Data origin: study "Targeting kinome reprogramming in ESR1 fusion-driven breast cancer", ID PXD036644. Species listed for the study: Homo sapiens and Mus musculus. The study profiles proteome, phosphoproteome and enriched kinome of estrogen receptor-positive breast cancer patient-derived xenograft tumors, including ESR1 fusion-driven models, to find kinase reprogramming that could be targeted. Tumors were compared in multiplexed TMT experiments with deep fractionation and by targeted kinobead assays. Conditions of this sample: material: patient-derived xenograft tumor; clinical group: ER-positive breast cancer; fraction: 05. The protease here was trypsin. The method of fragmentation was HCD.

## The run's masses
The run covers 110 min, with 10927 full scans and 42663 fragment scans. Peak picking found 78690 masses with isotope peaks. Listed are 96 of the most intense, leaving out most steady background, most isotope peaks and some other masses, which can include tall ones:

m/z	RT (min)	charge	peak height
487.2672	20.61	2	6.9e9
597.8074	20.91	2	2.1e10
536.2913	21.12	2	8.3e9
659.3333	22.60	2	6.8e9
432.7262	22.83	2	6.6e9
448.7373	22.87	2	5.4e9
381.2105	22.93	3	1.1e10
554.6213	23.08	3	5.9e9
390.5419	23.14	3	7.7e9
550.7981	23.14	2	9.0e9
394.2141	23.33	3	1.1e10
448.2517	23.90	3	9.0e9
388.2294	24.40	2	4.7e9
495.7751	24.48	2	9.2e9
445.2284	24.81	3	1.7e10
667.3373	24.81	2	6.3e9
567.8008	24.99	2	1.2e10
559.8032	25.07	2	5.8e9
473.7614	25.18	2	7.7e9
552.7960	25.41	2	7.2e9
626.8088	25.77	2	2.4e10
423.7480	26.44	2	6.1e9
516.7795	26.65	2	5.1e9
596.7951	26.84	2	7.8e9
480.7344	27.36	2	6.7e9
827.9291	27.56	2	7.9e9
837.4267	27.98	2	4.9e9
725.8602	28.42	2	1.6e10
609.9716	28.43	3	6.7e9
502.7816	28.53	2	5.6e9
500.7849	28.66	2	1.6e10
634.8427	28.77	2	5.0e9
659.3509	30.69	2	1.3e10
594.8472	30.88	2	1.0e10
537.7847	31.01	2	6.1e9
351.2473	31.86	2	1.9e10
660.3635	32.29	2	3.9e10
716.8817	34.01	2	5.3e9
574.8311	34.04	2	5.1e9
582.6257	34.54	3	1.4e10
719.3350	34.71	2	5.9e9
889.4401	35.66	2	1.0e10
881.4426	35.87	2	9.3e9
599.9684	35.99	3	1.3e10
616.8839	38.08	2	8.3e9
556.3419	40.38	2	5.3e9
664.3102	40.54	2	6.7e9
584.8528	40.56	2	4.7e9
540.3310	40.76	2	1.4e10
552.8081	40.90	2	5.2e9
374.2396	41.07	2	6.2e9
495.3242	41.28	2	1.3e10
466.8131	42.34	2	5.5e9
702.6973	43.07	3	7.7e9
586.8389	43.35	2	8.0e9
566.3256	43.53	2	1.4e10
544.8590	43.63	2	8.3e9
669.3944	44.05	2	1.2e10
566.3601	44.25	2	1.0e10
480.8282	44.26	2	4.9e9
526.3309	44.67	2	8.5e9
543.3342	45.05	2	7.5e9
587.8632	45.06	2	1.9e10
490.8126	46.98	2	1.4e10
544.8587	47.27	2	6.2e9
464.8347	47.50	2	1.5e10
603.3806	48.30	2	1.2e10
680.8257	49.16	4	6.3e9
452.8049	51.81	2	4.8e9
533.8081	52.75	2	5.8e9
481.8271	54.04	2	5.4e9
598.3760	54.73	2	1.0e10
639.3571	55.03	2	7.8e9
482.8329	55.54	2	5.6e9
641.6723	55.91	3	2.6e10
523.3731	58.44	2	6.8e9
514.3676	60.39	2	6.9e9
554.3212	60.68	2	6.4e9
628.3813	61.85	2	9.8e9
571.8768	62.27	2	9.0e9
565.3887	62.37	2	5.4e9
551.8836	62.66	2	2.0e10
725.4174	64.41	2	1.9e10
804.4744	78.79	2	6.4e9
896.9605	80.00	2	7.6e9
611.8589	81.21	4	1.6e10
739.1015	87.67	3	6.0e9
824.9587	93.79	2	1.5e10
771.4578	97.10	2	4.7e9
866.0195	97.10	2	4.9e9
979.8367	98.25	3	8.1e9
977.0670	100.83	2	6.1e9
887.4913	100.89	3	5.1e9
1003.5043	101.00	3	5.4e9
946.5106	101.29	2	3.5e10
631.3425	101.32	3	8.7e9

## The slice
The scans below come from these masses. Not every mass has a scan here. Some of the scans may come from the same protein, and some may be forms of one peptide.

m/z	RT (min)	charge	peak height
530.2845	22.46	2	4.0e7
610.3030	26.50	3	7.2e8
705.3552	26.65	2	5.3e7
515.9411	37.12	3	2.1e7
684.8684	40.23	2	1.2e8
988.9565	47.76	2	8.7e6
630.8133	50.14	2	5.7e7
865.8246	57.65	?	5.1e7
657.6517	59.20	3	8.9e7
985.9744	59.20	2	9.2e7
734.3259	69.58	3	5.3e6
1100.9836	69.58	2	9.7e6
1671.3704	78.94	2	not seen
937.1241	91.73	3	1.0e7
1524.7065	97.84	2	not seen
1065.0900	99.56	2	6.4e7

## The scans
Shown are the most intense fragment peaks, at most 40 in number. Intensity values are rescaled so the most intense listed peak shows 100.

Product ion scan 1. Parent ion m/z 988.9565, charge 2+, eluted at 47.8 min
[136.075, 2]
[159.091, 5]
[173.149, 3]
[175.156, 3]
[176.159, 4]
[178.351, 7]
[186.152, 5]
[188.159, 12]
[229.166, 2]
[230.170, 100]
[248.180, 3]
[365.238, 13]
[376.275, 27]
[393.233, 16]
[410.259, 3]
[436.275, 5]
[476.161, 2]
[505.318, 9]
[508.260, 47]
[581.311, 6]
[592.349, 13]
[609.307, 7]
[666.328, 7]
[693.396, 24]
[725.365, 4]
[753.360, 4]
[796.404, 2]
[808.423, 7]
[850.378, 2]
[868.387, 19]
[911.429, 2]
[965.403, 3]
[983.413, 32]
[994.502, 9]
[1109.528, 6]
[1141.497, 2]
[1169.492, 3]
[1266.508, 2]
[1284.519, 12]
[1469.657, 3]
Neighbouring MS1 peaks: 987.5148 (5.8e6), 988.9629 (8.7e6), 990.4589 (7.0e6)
Best candidate: [+229.1629]-YDTGSDDWDTSEK[+229.1629]
Assignment confidence: very high, 99%
Other candidates: nothing close
Source protein: Type II inositol 1,4,5-trisphosphate 5-phosphatase (INPP5B, P32019)
Fragment assignments:
[136.075, 2] <Imm-Y>
[159.091, 5] <Imm-W>
[173.149, 3] <?>
[175.156, 3] <?>
[176.159, 4] <?>
[178.351, 7] <?>
[186.152, 5] <?>
[188.159, 12] <?>
[229.166, 2] <?>
[230.170, 100] <intact tag>
[248.180, 3] <?>
[365.238, 13] <a1>
[376.275, 27] <y1>
[393.233, 16] <b1>
[410.259, 3] <?>
[436.275, 5] <?>
[476.161, 2] <?>
[505.318, 9] <y2>
[508.260, 47] <b2>
[581.311, 6] <a3>
[592.349, 13] <y3>
[609.307, 7] <b3>
[666.328, 7] <b4>
[693.396, 24] <y4>
[725.365, 4] <a5>
[753.360, 4] <b5>
[796.404, 2] <?>
[808.423, 7] <y5>
[850.378, 2] <b6-H2O>
[868.387, 19] <b6>
[911.429, 2] <?>
[965.403, 3] <b7-H2O>
[983.413, 32] <b7>
[994.502, 9] <y6>
[1109.528, 6] <y7>
[1141.497, 2] <a8>
[1169.492, 3] <b8>
[1266.508, 2] <b9-H2O>
[1284.519, 12] <b9>
[1469.657, 3] <y11>

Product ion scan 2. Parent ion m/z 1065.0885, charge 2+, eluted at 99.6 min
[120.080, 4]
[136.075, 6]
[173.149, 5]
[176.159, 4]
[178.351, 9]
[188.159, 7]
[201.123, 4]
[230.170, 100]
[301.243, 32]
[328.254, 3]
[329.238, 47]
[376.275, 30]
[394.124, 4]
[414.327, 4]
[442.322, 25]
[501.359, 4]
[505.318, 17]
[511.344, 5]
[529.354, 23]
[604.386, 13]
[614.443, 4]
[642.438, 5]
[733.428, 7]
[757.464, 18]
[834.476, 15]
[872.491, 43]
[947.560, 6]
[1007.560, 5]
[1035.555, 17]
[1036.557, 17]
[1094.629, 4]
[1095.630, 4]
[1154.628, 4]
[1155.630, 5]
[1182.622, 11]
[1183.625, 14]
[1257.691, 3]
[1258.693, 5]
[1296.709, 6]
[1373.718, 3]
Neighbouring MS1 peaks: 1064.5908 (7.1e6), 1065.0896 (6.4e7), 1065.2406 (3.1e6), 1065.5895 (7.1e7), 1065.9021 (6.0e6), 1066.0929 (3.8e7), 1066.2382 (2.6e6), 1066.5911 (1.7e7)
Best candidate: [+229.1629]-VLSLDDYFITEVEK[+229.1629]
Assignment confidence: very high, 99%
Other candidates: nothing close
Source protein: YLP motif-containing protein 1 (YLPM1, P49750)
Fragment assignments:
[120.080, 4] <Imm-F>
[136.075, 6] <Imm-Y>
[173.149, 5] <?>
[176.159, 4] <?>
[178.351, 9] <?>
[188.159, 7] <?>
[201.123, 4] <internal-LS>
[230.170, 100] <intact tag>
[301.243, 32] <a1>
[328.254, 3] <?>
[329.238, 47] <b1>
[376.275, 30] <y1>
[394.124, 4] <internal-DDY>
[414.327, 4] <a2>
[442.322, 25] <b2>
[501.359, 4] <a3>
[505.318, 17] <y2>
[511.344, 5] <b3-H2O>
[529.354, 23] <b3>
[604.386, 13] <y3>
[614.443, 4] <a4>
[642.438, 5] <b4>
[733.428, 7] <y4>
[757.464, 18] <b5>
[834.476, 15] <y5>
[872.491, 43] <b6>
[947.560, 6] <y6>
[1007.560, 5] <a7>
[1035.555, 17] <b7>
[1036.557, 17] <b7 13C>
[1094.629, 4] <y7>
[1095.630, 4] <y7 13C>
[1154.628, 4] <a8>
[1155.630, 5] <a8 13C>
[1182.622, 11] <b8>
[1183.625, 14] <b8 13C>
[1257.691, 3] <y8>
[1258.693, 5] <?>
[1296.709, 6] <?>
[1373.718, 3] <?>

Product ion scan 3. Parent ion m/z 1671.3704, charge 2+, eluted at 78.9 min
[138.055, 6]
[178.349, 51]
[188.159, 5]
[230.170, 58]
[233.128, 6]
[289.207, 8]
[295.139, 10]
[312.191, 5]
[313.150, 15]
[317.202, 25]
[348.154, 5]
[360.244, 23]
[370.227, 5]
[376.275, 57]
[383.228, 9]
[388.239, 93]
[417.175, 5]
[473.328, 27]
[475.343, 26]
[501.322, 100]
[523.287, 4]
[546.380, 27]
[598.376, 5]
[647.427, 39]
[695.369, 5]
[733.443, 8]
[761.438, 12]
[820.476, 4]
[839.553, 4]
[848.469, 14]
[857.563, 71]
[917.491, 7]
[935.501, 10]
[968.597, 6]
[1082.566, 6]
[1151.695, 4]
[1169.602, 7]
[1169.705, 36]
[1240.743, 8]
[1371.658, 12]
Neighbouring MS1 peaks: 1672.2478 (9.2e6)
Best candidate: [+229.1629]-SALPYSSFSSDQGLGESSAAPSQPITAVK[+229.1629] with an M+1 precursor
Assignment confidence: very high, 98%
Other candidates: nothing close
Source protein: YLP motif-containing protein 1 (YLPM1, P49750)
Fragment assignments:
[138.055, 6] <?>
[178.349, 51] <?>
[188.159, 5] <?>
[230.170, 58] <intact tag>
[233.128, 6] <?>
[289.207, 8] <a1>
[295.139, 10] <internal-PSQ-H2O>
[312.191, 5] <internal-PIT>
[313.150, 15] <internal-PSQ>
[317.202, 25] <b1>
[348.154, 5] <internal-PYS>
[360.244, 23] <a2>
[370.227, 5] <b2-H2O>
[376.275, 57] <y1>
[383.228, 9] <internal-PITA>
[388.239, 93] <b2>
[417.175, 5] <?>
[473.328, 27] <a3>
[475.343, 26] <y2>
[501.322, 100] <b3>
[523.287, 4] <internal-PSQPI>
[546.380, 27] <y3>
[598.376, 5] <b4>
[647.427, 39] <y4>
[695.369, 5] <?>
[733.443, 8] <a5>
[761.438, 12] <b5>
[820.476, 4] <a6>
[839.553, 4] <y6-H2O>
[848.469, 14] <b6>
[857.563, 71] <y6>
[917.491, 7] <b7-H2O>
[935.501, 10] <b7>
[968.597, 6] <y7-NH3>
[1082.566, 6] <b8>
[1151.695, 4] <y9-H2O>
[1169.602, 7] <b9>
[1169.705, 36] <y9>
[1240.743, 8] <y10>
[1371.658, 12] <b11>

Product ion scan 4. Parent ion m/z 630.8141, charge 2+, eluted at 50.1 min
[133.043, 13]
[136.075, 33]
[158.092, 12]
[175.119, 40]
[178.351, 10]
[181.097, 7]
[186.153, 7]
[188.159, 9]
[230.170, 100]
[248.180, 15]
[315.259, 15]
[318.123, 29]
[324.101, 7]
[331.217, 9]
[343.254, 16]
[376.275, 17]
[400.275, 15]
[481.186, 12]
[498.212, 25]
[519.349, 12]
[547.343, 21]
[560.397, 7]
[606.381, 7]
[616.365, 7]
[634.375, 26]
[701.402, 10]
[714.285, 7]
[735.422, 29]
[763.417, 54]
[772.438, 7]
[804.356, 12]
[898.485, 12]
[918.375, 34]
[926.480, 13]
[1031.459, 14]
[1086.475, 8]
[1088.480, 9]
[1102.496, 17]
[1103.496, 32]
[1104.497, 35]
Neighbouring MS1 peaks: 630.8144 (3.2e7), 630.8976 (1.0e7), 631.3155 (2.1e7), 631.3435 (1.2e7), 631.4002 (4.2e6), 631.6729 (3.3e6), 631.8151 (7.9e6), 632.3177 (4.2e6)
Best candidate: [+229.1629]-LGFSEYC[+57.0215]R
Assignment confidence: very high, 99%
Other candidates: nothing close
Source protein: DNA replication licensing factor MCM6 (MCM6, Q14566)
Fragment assignments:
[133.043, 13] <Imm-C(cam)>
[136.075, 33] <Imm-Y>
[158.092, 12] <y1-NH3>
[175.119, 40] <y1>
[178.351, 10] <?>
[181.097, 7] <?>
[186.153, 7] <?>
[188.159, 9] <?>
[230.170, 100] <intact tag>
[248.180, 15] <?>
[315.259, 15] <a1>
[318.123, 29] <y2-NH3>
[324.101, 7] <internal-YC[+57.0215]>
[331.217, 9] <?>
[343.254, 16] <b1>
[376.275, 17] <?>
[400.275, 15] <b2>
[481.186, 12] <y3-NH3>
[498.212, 25] <y3>
[519.349, 12] <a3>
[547.343, 21] <b3>
[560.397, 7] <?>
[606.381, 7] <a4>
[616.365, 7] <b4-H2O>
[634.375, 26] <b4>
[701.402, 10] <?>
[714.285, 7] <y5>
[735.422, 29] <a5>
[763.417, 54] <b5>
[772.438, 7] <?>
[804.356, 12] <?>
[898.485, 12] <a6>
[918.375, 34] <y7>
[926.480, 13] <b6>
[1031.459, 14] <?>
[1086.475, 8] <?>
[1088.480, 9] <?>
[1102.496, 17] <?>
[1103.496, 32] <?>
[1104.497, 35] <?>

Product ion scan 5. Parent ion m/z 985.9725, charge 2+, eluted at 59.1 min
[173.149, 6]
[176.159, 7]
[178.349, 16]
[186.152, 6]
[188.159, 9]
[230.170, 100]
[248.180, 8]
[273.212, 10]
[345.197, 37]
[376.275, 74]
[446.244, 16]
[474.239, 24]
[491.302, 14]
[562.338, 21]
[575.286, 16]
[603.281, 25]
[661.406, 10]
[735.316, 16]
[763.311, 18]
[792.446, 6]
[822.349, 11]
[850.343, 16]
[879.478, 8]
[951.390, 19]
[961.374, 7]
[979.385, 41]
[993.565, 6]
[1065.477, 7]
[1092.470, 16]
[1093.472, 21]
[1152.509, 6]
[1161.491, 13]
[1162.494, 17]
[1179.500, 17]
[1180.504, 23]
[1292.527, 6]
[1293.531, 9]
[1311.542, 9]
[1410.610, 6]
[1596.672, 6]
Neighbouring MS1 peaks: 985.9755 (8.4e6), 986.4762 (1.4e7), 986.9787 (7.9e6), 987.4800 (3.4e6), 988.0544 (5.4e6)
Best candidate: [+229.1629]-DEEC[+57.0215]SELSMVADK[+229.1629]
Assignment confidence: very high, 99%
Other candidates: nothing close
Source protein: Major urinary protein 11 (Mup11, P04938, Mus musculus) (or a close relative)
Fragment assignments:
[173.149, 6] <?>
[176.159, 7] <?>
[178.349, 16] <?>
[186.152, 6] <?>
[188.159, 9] <?>
[230.170, 100] <intact tag>
[248.180, 8] <?>
[273.212, 10] <?>
[345.197, 37] <b1>
[376.275, 74] <y1>
[446.244, 16] <a2>
[474.239, 24] <b2>
[491.302, 14] <y2>
[562.338, 21] <y3>
[575.286, 16] <a3>
[603.281, 25] <b3>
[661.406, 10] <y4>
[735.316, 16] <a4>
[763.311, 18] <b4>
[792.446, 6] <y5>
[822.349, 11] <a5>
[850.343, 16] <b5>
[879.478, 8] <y6>
[951.390, 19] <a6>
[961.374, 7] <b6-H2O>
[979.385, 41] <b6>
[993.565, 6] <?>
[1065.477, 7] <?>
[1092.470, 16] <b7>
[1093.472, 21] <b7 13C>
[1152.509, 6] <?>
[1161.491, 13] <b8-H2O>
[1162.494, 17] <b8-H2O 13C>
[1179.500, 17] <b8>
[1180.504, 23] <b8 13C>
[1292.527, 6] <b9-H2O>
[1293.531, 9] <?>
[1311.542, 9] <?>
[1410.610, 6] <?>
[1596.672, 6] <?>

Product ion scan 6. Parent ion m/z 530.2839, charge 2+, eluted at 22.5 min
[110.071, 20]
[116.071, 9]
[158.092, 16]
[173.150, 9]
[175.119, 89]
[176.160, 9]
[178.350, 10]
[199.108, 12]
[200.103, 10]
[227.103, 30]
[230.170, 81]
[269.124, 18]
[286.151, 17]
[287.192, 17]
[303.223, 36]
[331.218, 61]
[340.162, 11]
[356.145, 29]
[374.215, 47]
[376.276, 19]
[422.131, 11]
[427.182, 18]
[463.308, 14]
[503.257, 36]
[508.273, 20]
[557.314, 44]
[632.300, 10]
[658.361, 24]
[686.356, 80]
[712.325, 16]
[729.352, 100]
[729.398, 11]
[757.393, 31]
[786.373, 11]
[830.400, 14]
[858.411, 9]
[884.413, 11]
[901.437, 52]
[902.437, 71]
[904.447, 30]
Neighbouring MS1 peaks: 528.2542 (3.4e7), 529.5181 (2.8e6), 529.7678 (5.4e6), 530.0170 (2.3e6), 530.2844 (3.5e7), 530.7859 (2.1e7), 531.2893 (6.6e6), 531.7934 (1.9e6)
Best candidate: [+229.1629]-TPEEAQR
Assignment confidence: very high, 99%
Other candidates: nothing close
Source protein: Endosialin (CD248, Q9HCU0)
Fragment assignments:
[110.071, 20] <?>
[116.071, 9] <?>
[158.092, 16] <y1-NH3>
[173.150, 9] <?>
[175.119, 89] <y1>
[176.160, 9] <?>
[178.350, 10] <?>
[199.108, 12] <internal-PE-CO>
[200.103, 10] <internal-AQ>
[227.103, 30] <internal-PE>
[230.170, 81] <intact tag>
[269.124, 18] <?>
[286.151, 17] <y2-NH3>
[287.192, 17] <?>
[303.223, 36] <a1>
[331.218, 61] <b1>
[340.162, 11] <?>
[356.145, 29] <internal-PEE>
[374.215, 47] <y3>
[376.276, 19] <?>
[422.131, 11] <?>
[427.182, 18] <internal-PEEA>
[463.308, 14] <?>
[503.257, 36] <y4>
[508.273, 20] <?>
[557.314, 44] <b3>
[632.300, 10] <y5>
[658.361, 24] <a4>
[686.356, 80] <b4>
[712.325, 16] <y6-NH3>
[729.352, 100] <y6>
[729.398, 11] <a5>
[757.393, 31] <b5>
[786.373, 11] <?>
[830.400, 14] <?>
[858.411, 9] <?>
[884.413, 11] <?>
[901.437, 52] <?>
[902.437, 71] <?>
[904.447, 30] <?>

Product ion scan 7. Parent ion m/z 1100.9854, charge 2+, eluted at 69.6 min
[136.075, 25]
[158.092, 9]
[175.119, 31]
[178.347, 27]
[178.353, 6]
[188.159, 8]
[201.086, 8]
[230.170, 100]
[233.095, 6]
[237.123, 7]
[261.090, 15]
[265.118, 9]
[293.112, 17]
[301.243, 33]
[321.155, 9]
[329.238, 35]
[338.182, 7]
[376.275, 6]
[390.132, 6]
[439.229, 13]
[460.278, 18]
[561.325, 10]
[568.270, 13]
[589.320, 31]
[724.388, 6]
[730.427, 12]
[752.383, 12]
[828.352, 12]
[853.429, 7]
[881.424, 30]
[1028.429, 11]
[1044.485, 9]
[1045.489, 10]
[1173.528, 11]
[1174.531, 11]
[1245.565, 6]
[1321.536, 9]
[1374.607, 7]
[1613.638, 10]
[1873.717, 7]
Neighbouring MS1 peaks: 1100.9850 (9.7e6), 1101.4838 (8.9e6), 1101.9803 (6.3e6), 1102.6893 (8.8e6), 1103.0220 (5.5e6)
Best candidate: [+229.1629]-VMEYEYEAEMEETYR
Assignment confidence: very high, 99%
Other candidates: nothing close
Source protein: YLP motif-containing protein 1 (YLPM1, P49750)
Fragment assignments:
[136.075, 25] <Imm-Y>
[158.092, 9] <y1-NH3>
[175.119, 31] <y1>
[178.347, 27] <?>
[178.353, 6] <?>
[188.159, 8] <?>
[201.086, 8] <internal-EA>
[230.170, 100] <intact tag>
[233.095, 6] <internal-ME-CO>
[237.123, 7] <internal-TY-CO>
[261.090, 15] <internal-ME>
[265.118, 9] <internal-TY>
[293.112, 17] <internal-EY>
[301.243, 33] <a1>
[321.155, 9] <y2-NH3>
[329.238, 35] <b1>
[338.182, 7] <y2>
[376.275, 6] <?>
[390.132, 6] <internal-EME>
[439.229, 13] <y3>
[460.278, 18] <b2>
[561.325, 10] <a3>
[568.270, 13] <y4>
[589.320, 31] <b3>
[724.388, 6] <a4>
[730.427, 12] <?>
[752.383, 12] <b4>
[828.352, 12] <y6>
[853.429, 7] <a5>
[881.424, 30] <b5>
[1028.429, 11] <y8>
[1044.485, 9] <b6>
[1045.489, 10] <b6 13C>
[1173.528, 11] <b7>
[1174.531, 11] <b7 13C>
[1245.565, 6] <?>
[1321.536, 9] <?>
[1374.607, 7] <?>
[1613.638, 10] <?>
[1873.717, 7] <?>

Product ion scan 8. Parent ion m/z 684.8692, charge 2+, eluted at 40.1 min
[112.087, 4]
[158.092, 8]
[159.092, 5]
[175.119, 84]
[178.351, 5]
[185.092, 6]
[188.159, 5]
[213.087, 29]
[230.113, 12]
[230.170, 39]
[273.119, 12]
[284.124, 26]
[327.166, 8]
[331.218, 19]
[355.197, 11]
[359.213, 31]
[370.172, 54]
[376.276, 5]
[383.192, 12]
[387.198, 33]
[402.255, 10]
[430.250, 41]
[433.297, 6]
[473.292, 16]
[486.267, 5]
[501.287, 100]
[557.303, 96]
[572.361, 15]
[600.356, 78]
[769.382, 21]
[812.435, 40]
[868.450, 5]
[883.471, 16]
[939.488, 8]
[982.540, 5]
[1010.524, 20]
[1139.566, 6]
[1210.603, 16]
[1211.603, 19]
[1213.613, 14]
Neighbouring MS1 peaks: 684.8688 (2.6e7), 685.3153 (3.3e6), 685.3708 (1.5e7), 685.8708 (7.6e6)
Best candidate: [+229.1629]-EAAVPDAVPDR
Assignment confidence: very high, 99%
Other candidates: nothing close
Source protein: Band 4.1-like protein 2 (Epb41l2, O70318, Mus musculus)
Fragment assignments:
[112.087, 4] <Imm-R-NH3>
[158.092, 8] <y1-NH3>
[159.092, 5] <?>
[175.119, 84] <y1>
[178.351, 5] <?>
[185.092, 6] <internal-PD-CO>
[188.159, 5] <?>
[213.087, 29] <internal-PD>
[230.113, 12] <?>
[230.170, 39] <intact tag>
[273.119, 12] <y2-NH3>
[284.124, 26] <internal-PDA>
[327.166, 8] <?>
[331.218, 19] <a1>
[355.197, 11] <?>
[359.213, 31] <b1>
[370.172, 54] <y3-NH3>
[376.276, 5] <?>
[383.192, 12] <internal-AVPD>
[387.198, 33] <y3>
[402.255, 10] <a2>
[430.250, 41] <b2>
[433.297, 6] <?>
[473.292, 16] <a3>
[486.267, 5] <y4>
[501.287, 100] <b3>
[557.303, 96] <y5>
[572.361, 15] <a4>
[600.356, 78] <b4>
[769.382, 21] <y7>
[812.435, 40] <b6>
[868.450, 5] <y8>
[883.471, 16] <b7>
[939.488, 8] <y9>
[982.540, 5] <b8>
[1010.524, 20] <y10>
[1139.566, 6] <?>
[1210.603, 16] <?>
[1211.603, 19] <?>
[1213.613, 14] <?>

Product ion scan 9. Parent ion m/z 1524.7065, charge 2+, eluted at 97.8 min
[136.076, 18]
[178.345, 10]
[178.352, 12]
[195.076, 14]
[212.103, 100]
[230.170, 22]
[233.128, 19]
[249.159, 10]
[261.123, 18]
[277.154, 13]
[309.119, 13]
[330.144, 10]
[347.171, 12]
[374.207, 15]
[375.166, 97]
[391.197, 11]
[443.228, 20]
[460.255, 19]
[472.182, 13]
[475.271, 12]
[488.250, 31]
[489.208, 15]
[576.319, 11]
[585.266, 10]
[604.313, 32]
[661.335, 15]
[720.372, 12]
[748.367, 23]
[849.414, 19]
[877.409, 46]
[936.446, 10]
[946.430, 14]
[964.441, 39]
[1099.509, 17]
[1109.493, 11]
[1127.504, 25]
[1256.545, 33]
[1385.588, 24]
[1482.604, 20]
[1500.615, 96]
Best candidate: [+229.1629]-GSTEGSESYEEDPYLVVNPNYLLED
Assignment confidence: high, 90%
Other candidates: nothing close
Source protein: DNA replication licensing factor MCM6 (MCM6, Q14566)
Fragment assignments:
[136.076, 18] <Imm-Y>
[178.345, 10] <?>
[178.352, 12] <?>
[195.076, 14] <?>
[212.103, 100] <internal-NP>
[230.170, 22] <intact tag>
[233.128, 19] <internal-PY-CO>
[249.159, 10] <internal-YL-CO>
[261.123, 18] <internal-PY>
[277.154, 13] <internal-YL>
[309.119, 13] <?>
[330.144, 10] <?>
[347.171, 12] <?>
[374.207, 15] <internal-PYL>
[375.166, 97] <internal-PNY>
[391.197, 11] <internal-NYL>
[443.228, 20] <?>
[460.255, 19] <?>
[472.182, 13] <?>
[475.271, 12] <b3>
[488.250, 31] <internal-PNYL>
[489.208, 15] <internal-NPNY>
[576.319, 11] <a4>
[585.266, 10] <?>
[604.313, 32] <b4>
[661.335, 15] <b5>
[720.372, 12] <a6>
[748.367, 23] <b6>
[849.414, 19] <a7>
[877.409, 46] <b7>
[936.446, 10] <a8>
[946.430, 14] <b8-H2O>
[964.441, 39] <b8>
[1099.509, 17] <a9>
[1109.493, 11] <b9-H2O>
[1127.504, 25] <b9>
[1256.545, 33] <b10>
[1385.588, 24] <b11>
[1482.604, 20] <b12-H2O>
[1500.615, 96] <b12>

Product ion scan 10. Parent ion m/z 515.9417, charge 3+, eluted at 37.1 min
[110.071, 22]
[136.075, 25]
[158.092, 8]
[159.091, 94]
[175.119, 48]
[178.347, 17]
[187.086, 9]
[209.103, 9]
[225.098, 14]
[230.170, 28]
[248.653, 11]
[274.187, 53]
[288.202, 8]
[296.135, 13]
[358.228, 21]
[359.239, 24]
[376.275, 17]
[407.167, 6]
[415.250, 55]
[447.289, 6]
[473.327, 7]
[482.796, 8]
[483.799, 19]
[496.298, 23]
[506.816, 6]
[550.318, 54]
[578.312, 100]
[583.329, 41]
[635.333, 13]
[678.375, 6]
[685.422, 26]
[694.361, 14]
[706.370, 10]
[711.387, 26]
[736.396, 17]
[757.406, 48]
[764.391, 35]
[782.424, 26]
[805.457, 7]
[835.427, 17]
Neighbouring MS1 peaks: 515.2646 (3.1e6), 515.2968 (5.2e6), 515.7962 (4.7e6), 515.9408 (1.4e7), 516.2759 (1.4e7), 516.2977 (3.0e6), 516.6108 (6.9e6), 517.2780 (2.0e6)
Best candidate: [+229.1629]-QGYWAQSHALR
Assignment confidence: very high, 99%
Other candidates: nothing close
Source protein: TBC1 domain family member 24 (TBC1D24, Q9ULP9)
Fragment assignments:
[110.071, 22] <Imm-H>
[136.075, 25] <Imm-Y>
[158.092, 8] <y1-NH3>
[159.091, 94] <Imm-W>
[175.119, 48] <y1>
[178.347, 17] <?>
[187.086, 9] <?>
[209.103, 9] <internal-HA>
[225.098, 14] <internal-SH>
[230.170, 28] <intact tag>
[248.653, 11] <y4^2+>
[274.187, 53] <?>
[288.202, 8] <y2>
[296.135, 13] <internal-SHA>
[358.228, 21] <b1>
[359.239, 24] <y3>
[376.275, 17] <?>
[407.167, 6] <?>
[415.250, 55] <b2>
[447.289, 6] <?>
[473.327, 7] <?>
[482.796, 8] <?>
[483.799, 19] <?>
[496.298, 23] <y4>
[506.816, 6] <?>
[550.318, 54] <a3>
[578.312, 100] <b3>
[583.329, 41] <y5>
[635.333, 13] <?>
[678.375, 6] <?>
[685.422, 26] <?>
[694.361, 14] <y6-NH3>
[706.370, 10] <?>
[711.387, 26] <y6>
[736.396, 17] <a4>
[757.406, 48] <?>
[764.391, 35] <b4>
[782.424, 26] <y7>
[805.457, 7] <?>
[835.427, 17] <b5>

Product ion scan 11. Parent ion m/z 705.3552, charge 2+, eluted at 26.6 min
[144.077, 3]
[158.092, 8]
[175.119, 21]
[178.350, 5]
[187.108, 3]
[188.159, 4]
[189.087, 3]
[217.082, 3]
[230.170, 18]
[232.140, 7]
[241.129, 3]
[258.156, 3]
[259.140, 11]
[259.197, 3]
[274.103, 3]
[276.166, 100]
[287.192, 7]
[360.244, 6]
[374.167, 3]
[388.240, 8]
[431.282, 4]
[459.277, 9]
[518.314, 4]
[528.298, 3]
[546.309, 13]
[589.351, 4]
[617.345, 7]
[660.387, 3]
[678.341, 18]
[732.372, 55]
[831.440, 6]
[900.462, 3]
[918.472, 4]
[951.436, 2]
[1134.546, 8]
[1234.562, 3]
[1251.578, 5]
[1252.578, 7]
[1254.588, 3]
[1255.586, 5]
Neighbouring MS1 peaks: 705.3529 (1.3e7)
Best candidate: [+229.1629]-GTASADVSTDTR
Assignment confidence: very high, 99%
Other candidates: nothing close
Source protein: DNA repair endonuclease XPF (ERCC4, Q92889)
Fragment assignments:
[144.077, 3] <?>
[158.092, 8] <y1-NH3>
[175.119, 21] <y1>
[178.350, 5] <?>
[187.108, 3] <internal-VS>
[188.159, 4] <?>
[189.087, 3] <internal-ST>
[217.082, 3] <internal-TD>
[230.170, 18] <intact tag>
[232.140, 7] <?>
[241.129, 3] <?>
[258.156, 3] <y2-H2O>
[259.140, 11] <y2-NH3>
[259.197, 3] <a1>
[274.103, 3] <internal-SAD>
[276.166, 100] <y2>
[287.192, 7] <b1>
[360.244, 6] <a2>
[374.167, 3] <y3-NH3>
[388.240, 8] <b2>
[431.282, 4] <a3>
[459.277, 9] <b3>
[518.314, 4] <a4>
[528.298, 3] <b4-H2O>
[546.309, 13] <b4>
[589.351, 4] <a5>
[617.345, 7] <b5>
[660.387, 3] <?>
[678.341, 18] <y6>
[732.372, 55] <b6>
[831.440, 6] <b7>
[900.462, 3] <b8-H2O>
[918.472, 4] <b8>
[951.436, 2] <y9>
[1134.546, 8] <b10>
[1234.562, 3] <?>
[1251.578, 5] <?>
[1252.578, 7] <?>
[1254.588, 3] <?>
[1255.586, 5] <?>

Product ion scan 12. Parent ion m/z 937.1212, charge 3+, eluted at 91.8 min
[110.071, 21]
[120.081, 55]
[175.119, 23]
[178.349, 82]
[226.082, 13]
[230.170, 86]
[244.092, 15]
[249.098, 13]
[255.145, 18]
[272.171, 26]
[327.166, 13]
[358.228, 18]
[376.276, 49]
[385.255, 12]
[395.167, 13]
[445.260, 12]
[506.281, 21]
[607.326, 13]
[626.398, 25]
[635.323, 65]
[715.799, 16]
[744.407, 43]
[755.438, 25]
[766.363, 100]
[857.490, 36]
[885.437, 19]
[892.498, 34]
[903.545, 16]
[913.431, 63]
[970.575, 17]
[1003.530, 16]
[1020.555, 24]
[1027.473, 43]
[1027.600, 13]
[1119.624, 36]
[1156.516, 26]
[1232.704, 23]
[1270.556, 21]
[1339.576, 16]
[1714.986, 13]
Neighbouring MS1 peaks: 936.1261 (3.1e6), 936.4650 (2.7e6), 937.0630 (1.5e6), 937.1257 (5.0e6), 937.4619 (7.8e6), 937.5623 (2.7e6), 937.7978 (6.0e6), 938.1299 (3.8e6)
Best candidate: [+229.1629]-FEEMFNENC[+57.0215]FLVQHEQILPR
Assignment confidence: very high, 99%
Other candidates: nothing close
Source protein: Zinc finger protein 460 (ZNF460, Q14592)
Fragment assignments:
[110.071, 21] <Imm-H>
[120.081, 55] <Imm-F>
[175.119, 23] <y1>
[178.349, 82] <?>
[226.082, 13] <internal-NE-H2O>
[230.170, 86] <intact tag>
[244.092, 15] <internal-NE>
[249.098, 13] <?>
[255.145, 18] <y2-NH3>
[272.171, 26] <y2>
[327.166, 13] <?>
[358.228, 18] <?>
[376.276, 49] <?>
[385.255, 12] <y3>
[395.167, 13] <internal-QHE>
[445.260, 12] <?>
[506.281, 21] <b2>
[607.326, 13] <a3>
[626.398, 25] <y5>
[635.323, 65] <b3>
[715.799, 16] <?>
[744.407, 43] <?>
[755.438, 25] <y6>
[766.363, 100] <b4>
[857.490, 36] <?>
[885.437, 19] <a5>
[892.498, 34] <y7>
[903.545, 16] <?>
[913.431, 63] <b5>
[970.575, 17] <?>
[1003.530, 16] <y8-NH3>
[1020.555, 24] <y8>
[1027.473, 43] <b6>
[1027.600, 13] <?>
[1119.624, 36] <y9>
[1156.516, 26] <b7>
[1232.704, 23] <y10>
[1270.556, 21] <b8>
[1339.576, 16] <?>
[1714.986, 13] <?>

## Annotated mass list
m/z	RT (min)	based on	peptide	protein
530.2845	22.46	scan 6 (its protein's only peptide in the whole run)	[+229.1629]-TPEEAQR	CD248 (rests on one peptide)
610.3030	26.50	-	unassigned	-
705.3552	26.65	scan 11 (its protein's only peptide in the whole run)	[+229.1629]-GTASADVSTDTR	ERCC4 (rests on one peptide)
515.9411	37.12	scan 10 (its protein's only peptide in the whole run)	[+229.1629]-QGYWAQSHALR	TBC1D24 (rests on one peptide)
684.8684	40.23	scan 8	[+229.1629]-EAAVPDAVPDR	Epb41l2
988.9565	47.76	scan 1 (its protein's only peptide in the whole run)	[+229.1629]-YDTGSDDWDTSEK[+229.1629]	INPP5B (rests on one peptide)
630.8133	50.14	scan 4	[+229.1629]-LGFSEYC[+57.0215]R	MCM6
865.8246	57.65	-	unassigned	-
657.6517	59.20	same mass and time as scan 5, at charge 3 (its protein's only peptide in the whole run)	[+229.1629]-DEEC[+57.0215]SELSMVADK[+229.1629]	Mup11 (or a close relative) (rests on one peptide)
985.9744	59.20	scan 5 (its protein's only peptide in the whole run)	[+229.1629]-DEEC[+57.0215]SELSMVADK[+229.1629]	Mup11 (or a close relative) (rests on one peptide)
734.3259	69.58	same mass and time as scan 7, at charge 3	[+229.1629]-VMEYEYEAEMEETYR	YLPM1
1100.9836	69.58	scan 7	[+229.1629]-VMEYEYEAEMEETYR	YLPM1
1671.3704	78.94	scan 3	[+229.1629]-SALPYSSFSSDQGLGESSAAPSQPITAVK[+229.1629] with an M+1 precursor	YLPM1
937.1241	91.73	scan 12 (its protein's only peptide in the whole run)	[+229.1629]-FEEMFNENC[+57.0215]FLVQHEQILPR	ZNF460 (rests on one peptide)
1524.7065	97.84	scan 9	[+229.1629]-GSTEGSESYEEDPYLVVNPNYLLED	MCM6
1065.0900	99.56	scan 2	[+229.1629]-VLSLDDYFITEVEK[+229.1629]	YLPM1

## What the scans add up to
- Scans 2, 3 and 7: 3 peptides of YLP motif-containing protein 1 (YLPM1, P49750). These scans cover residues 707-735, 1868-1881 and 1896-1910 of its 2146 residues.
- Scans 4 and 9: 2 peptides of DNA replication licensing factor MCM6 (MCM6, Q14566). These scans cover residues 715-722 and 797-821 of its 821 residues.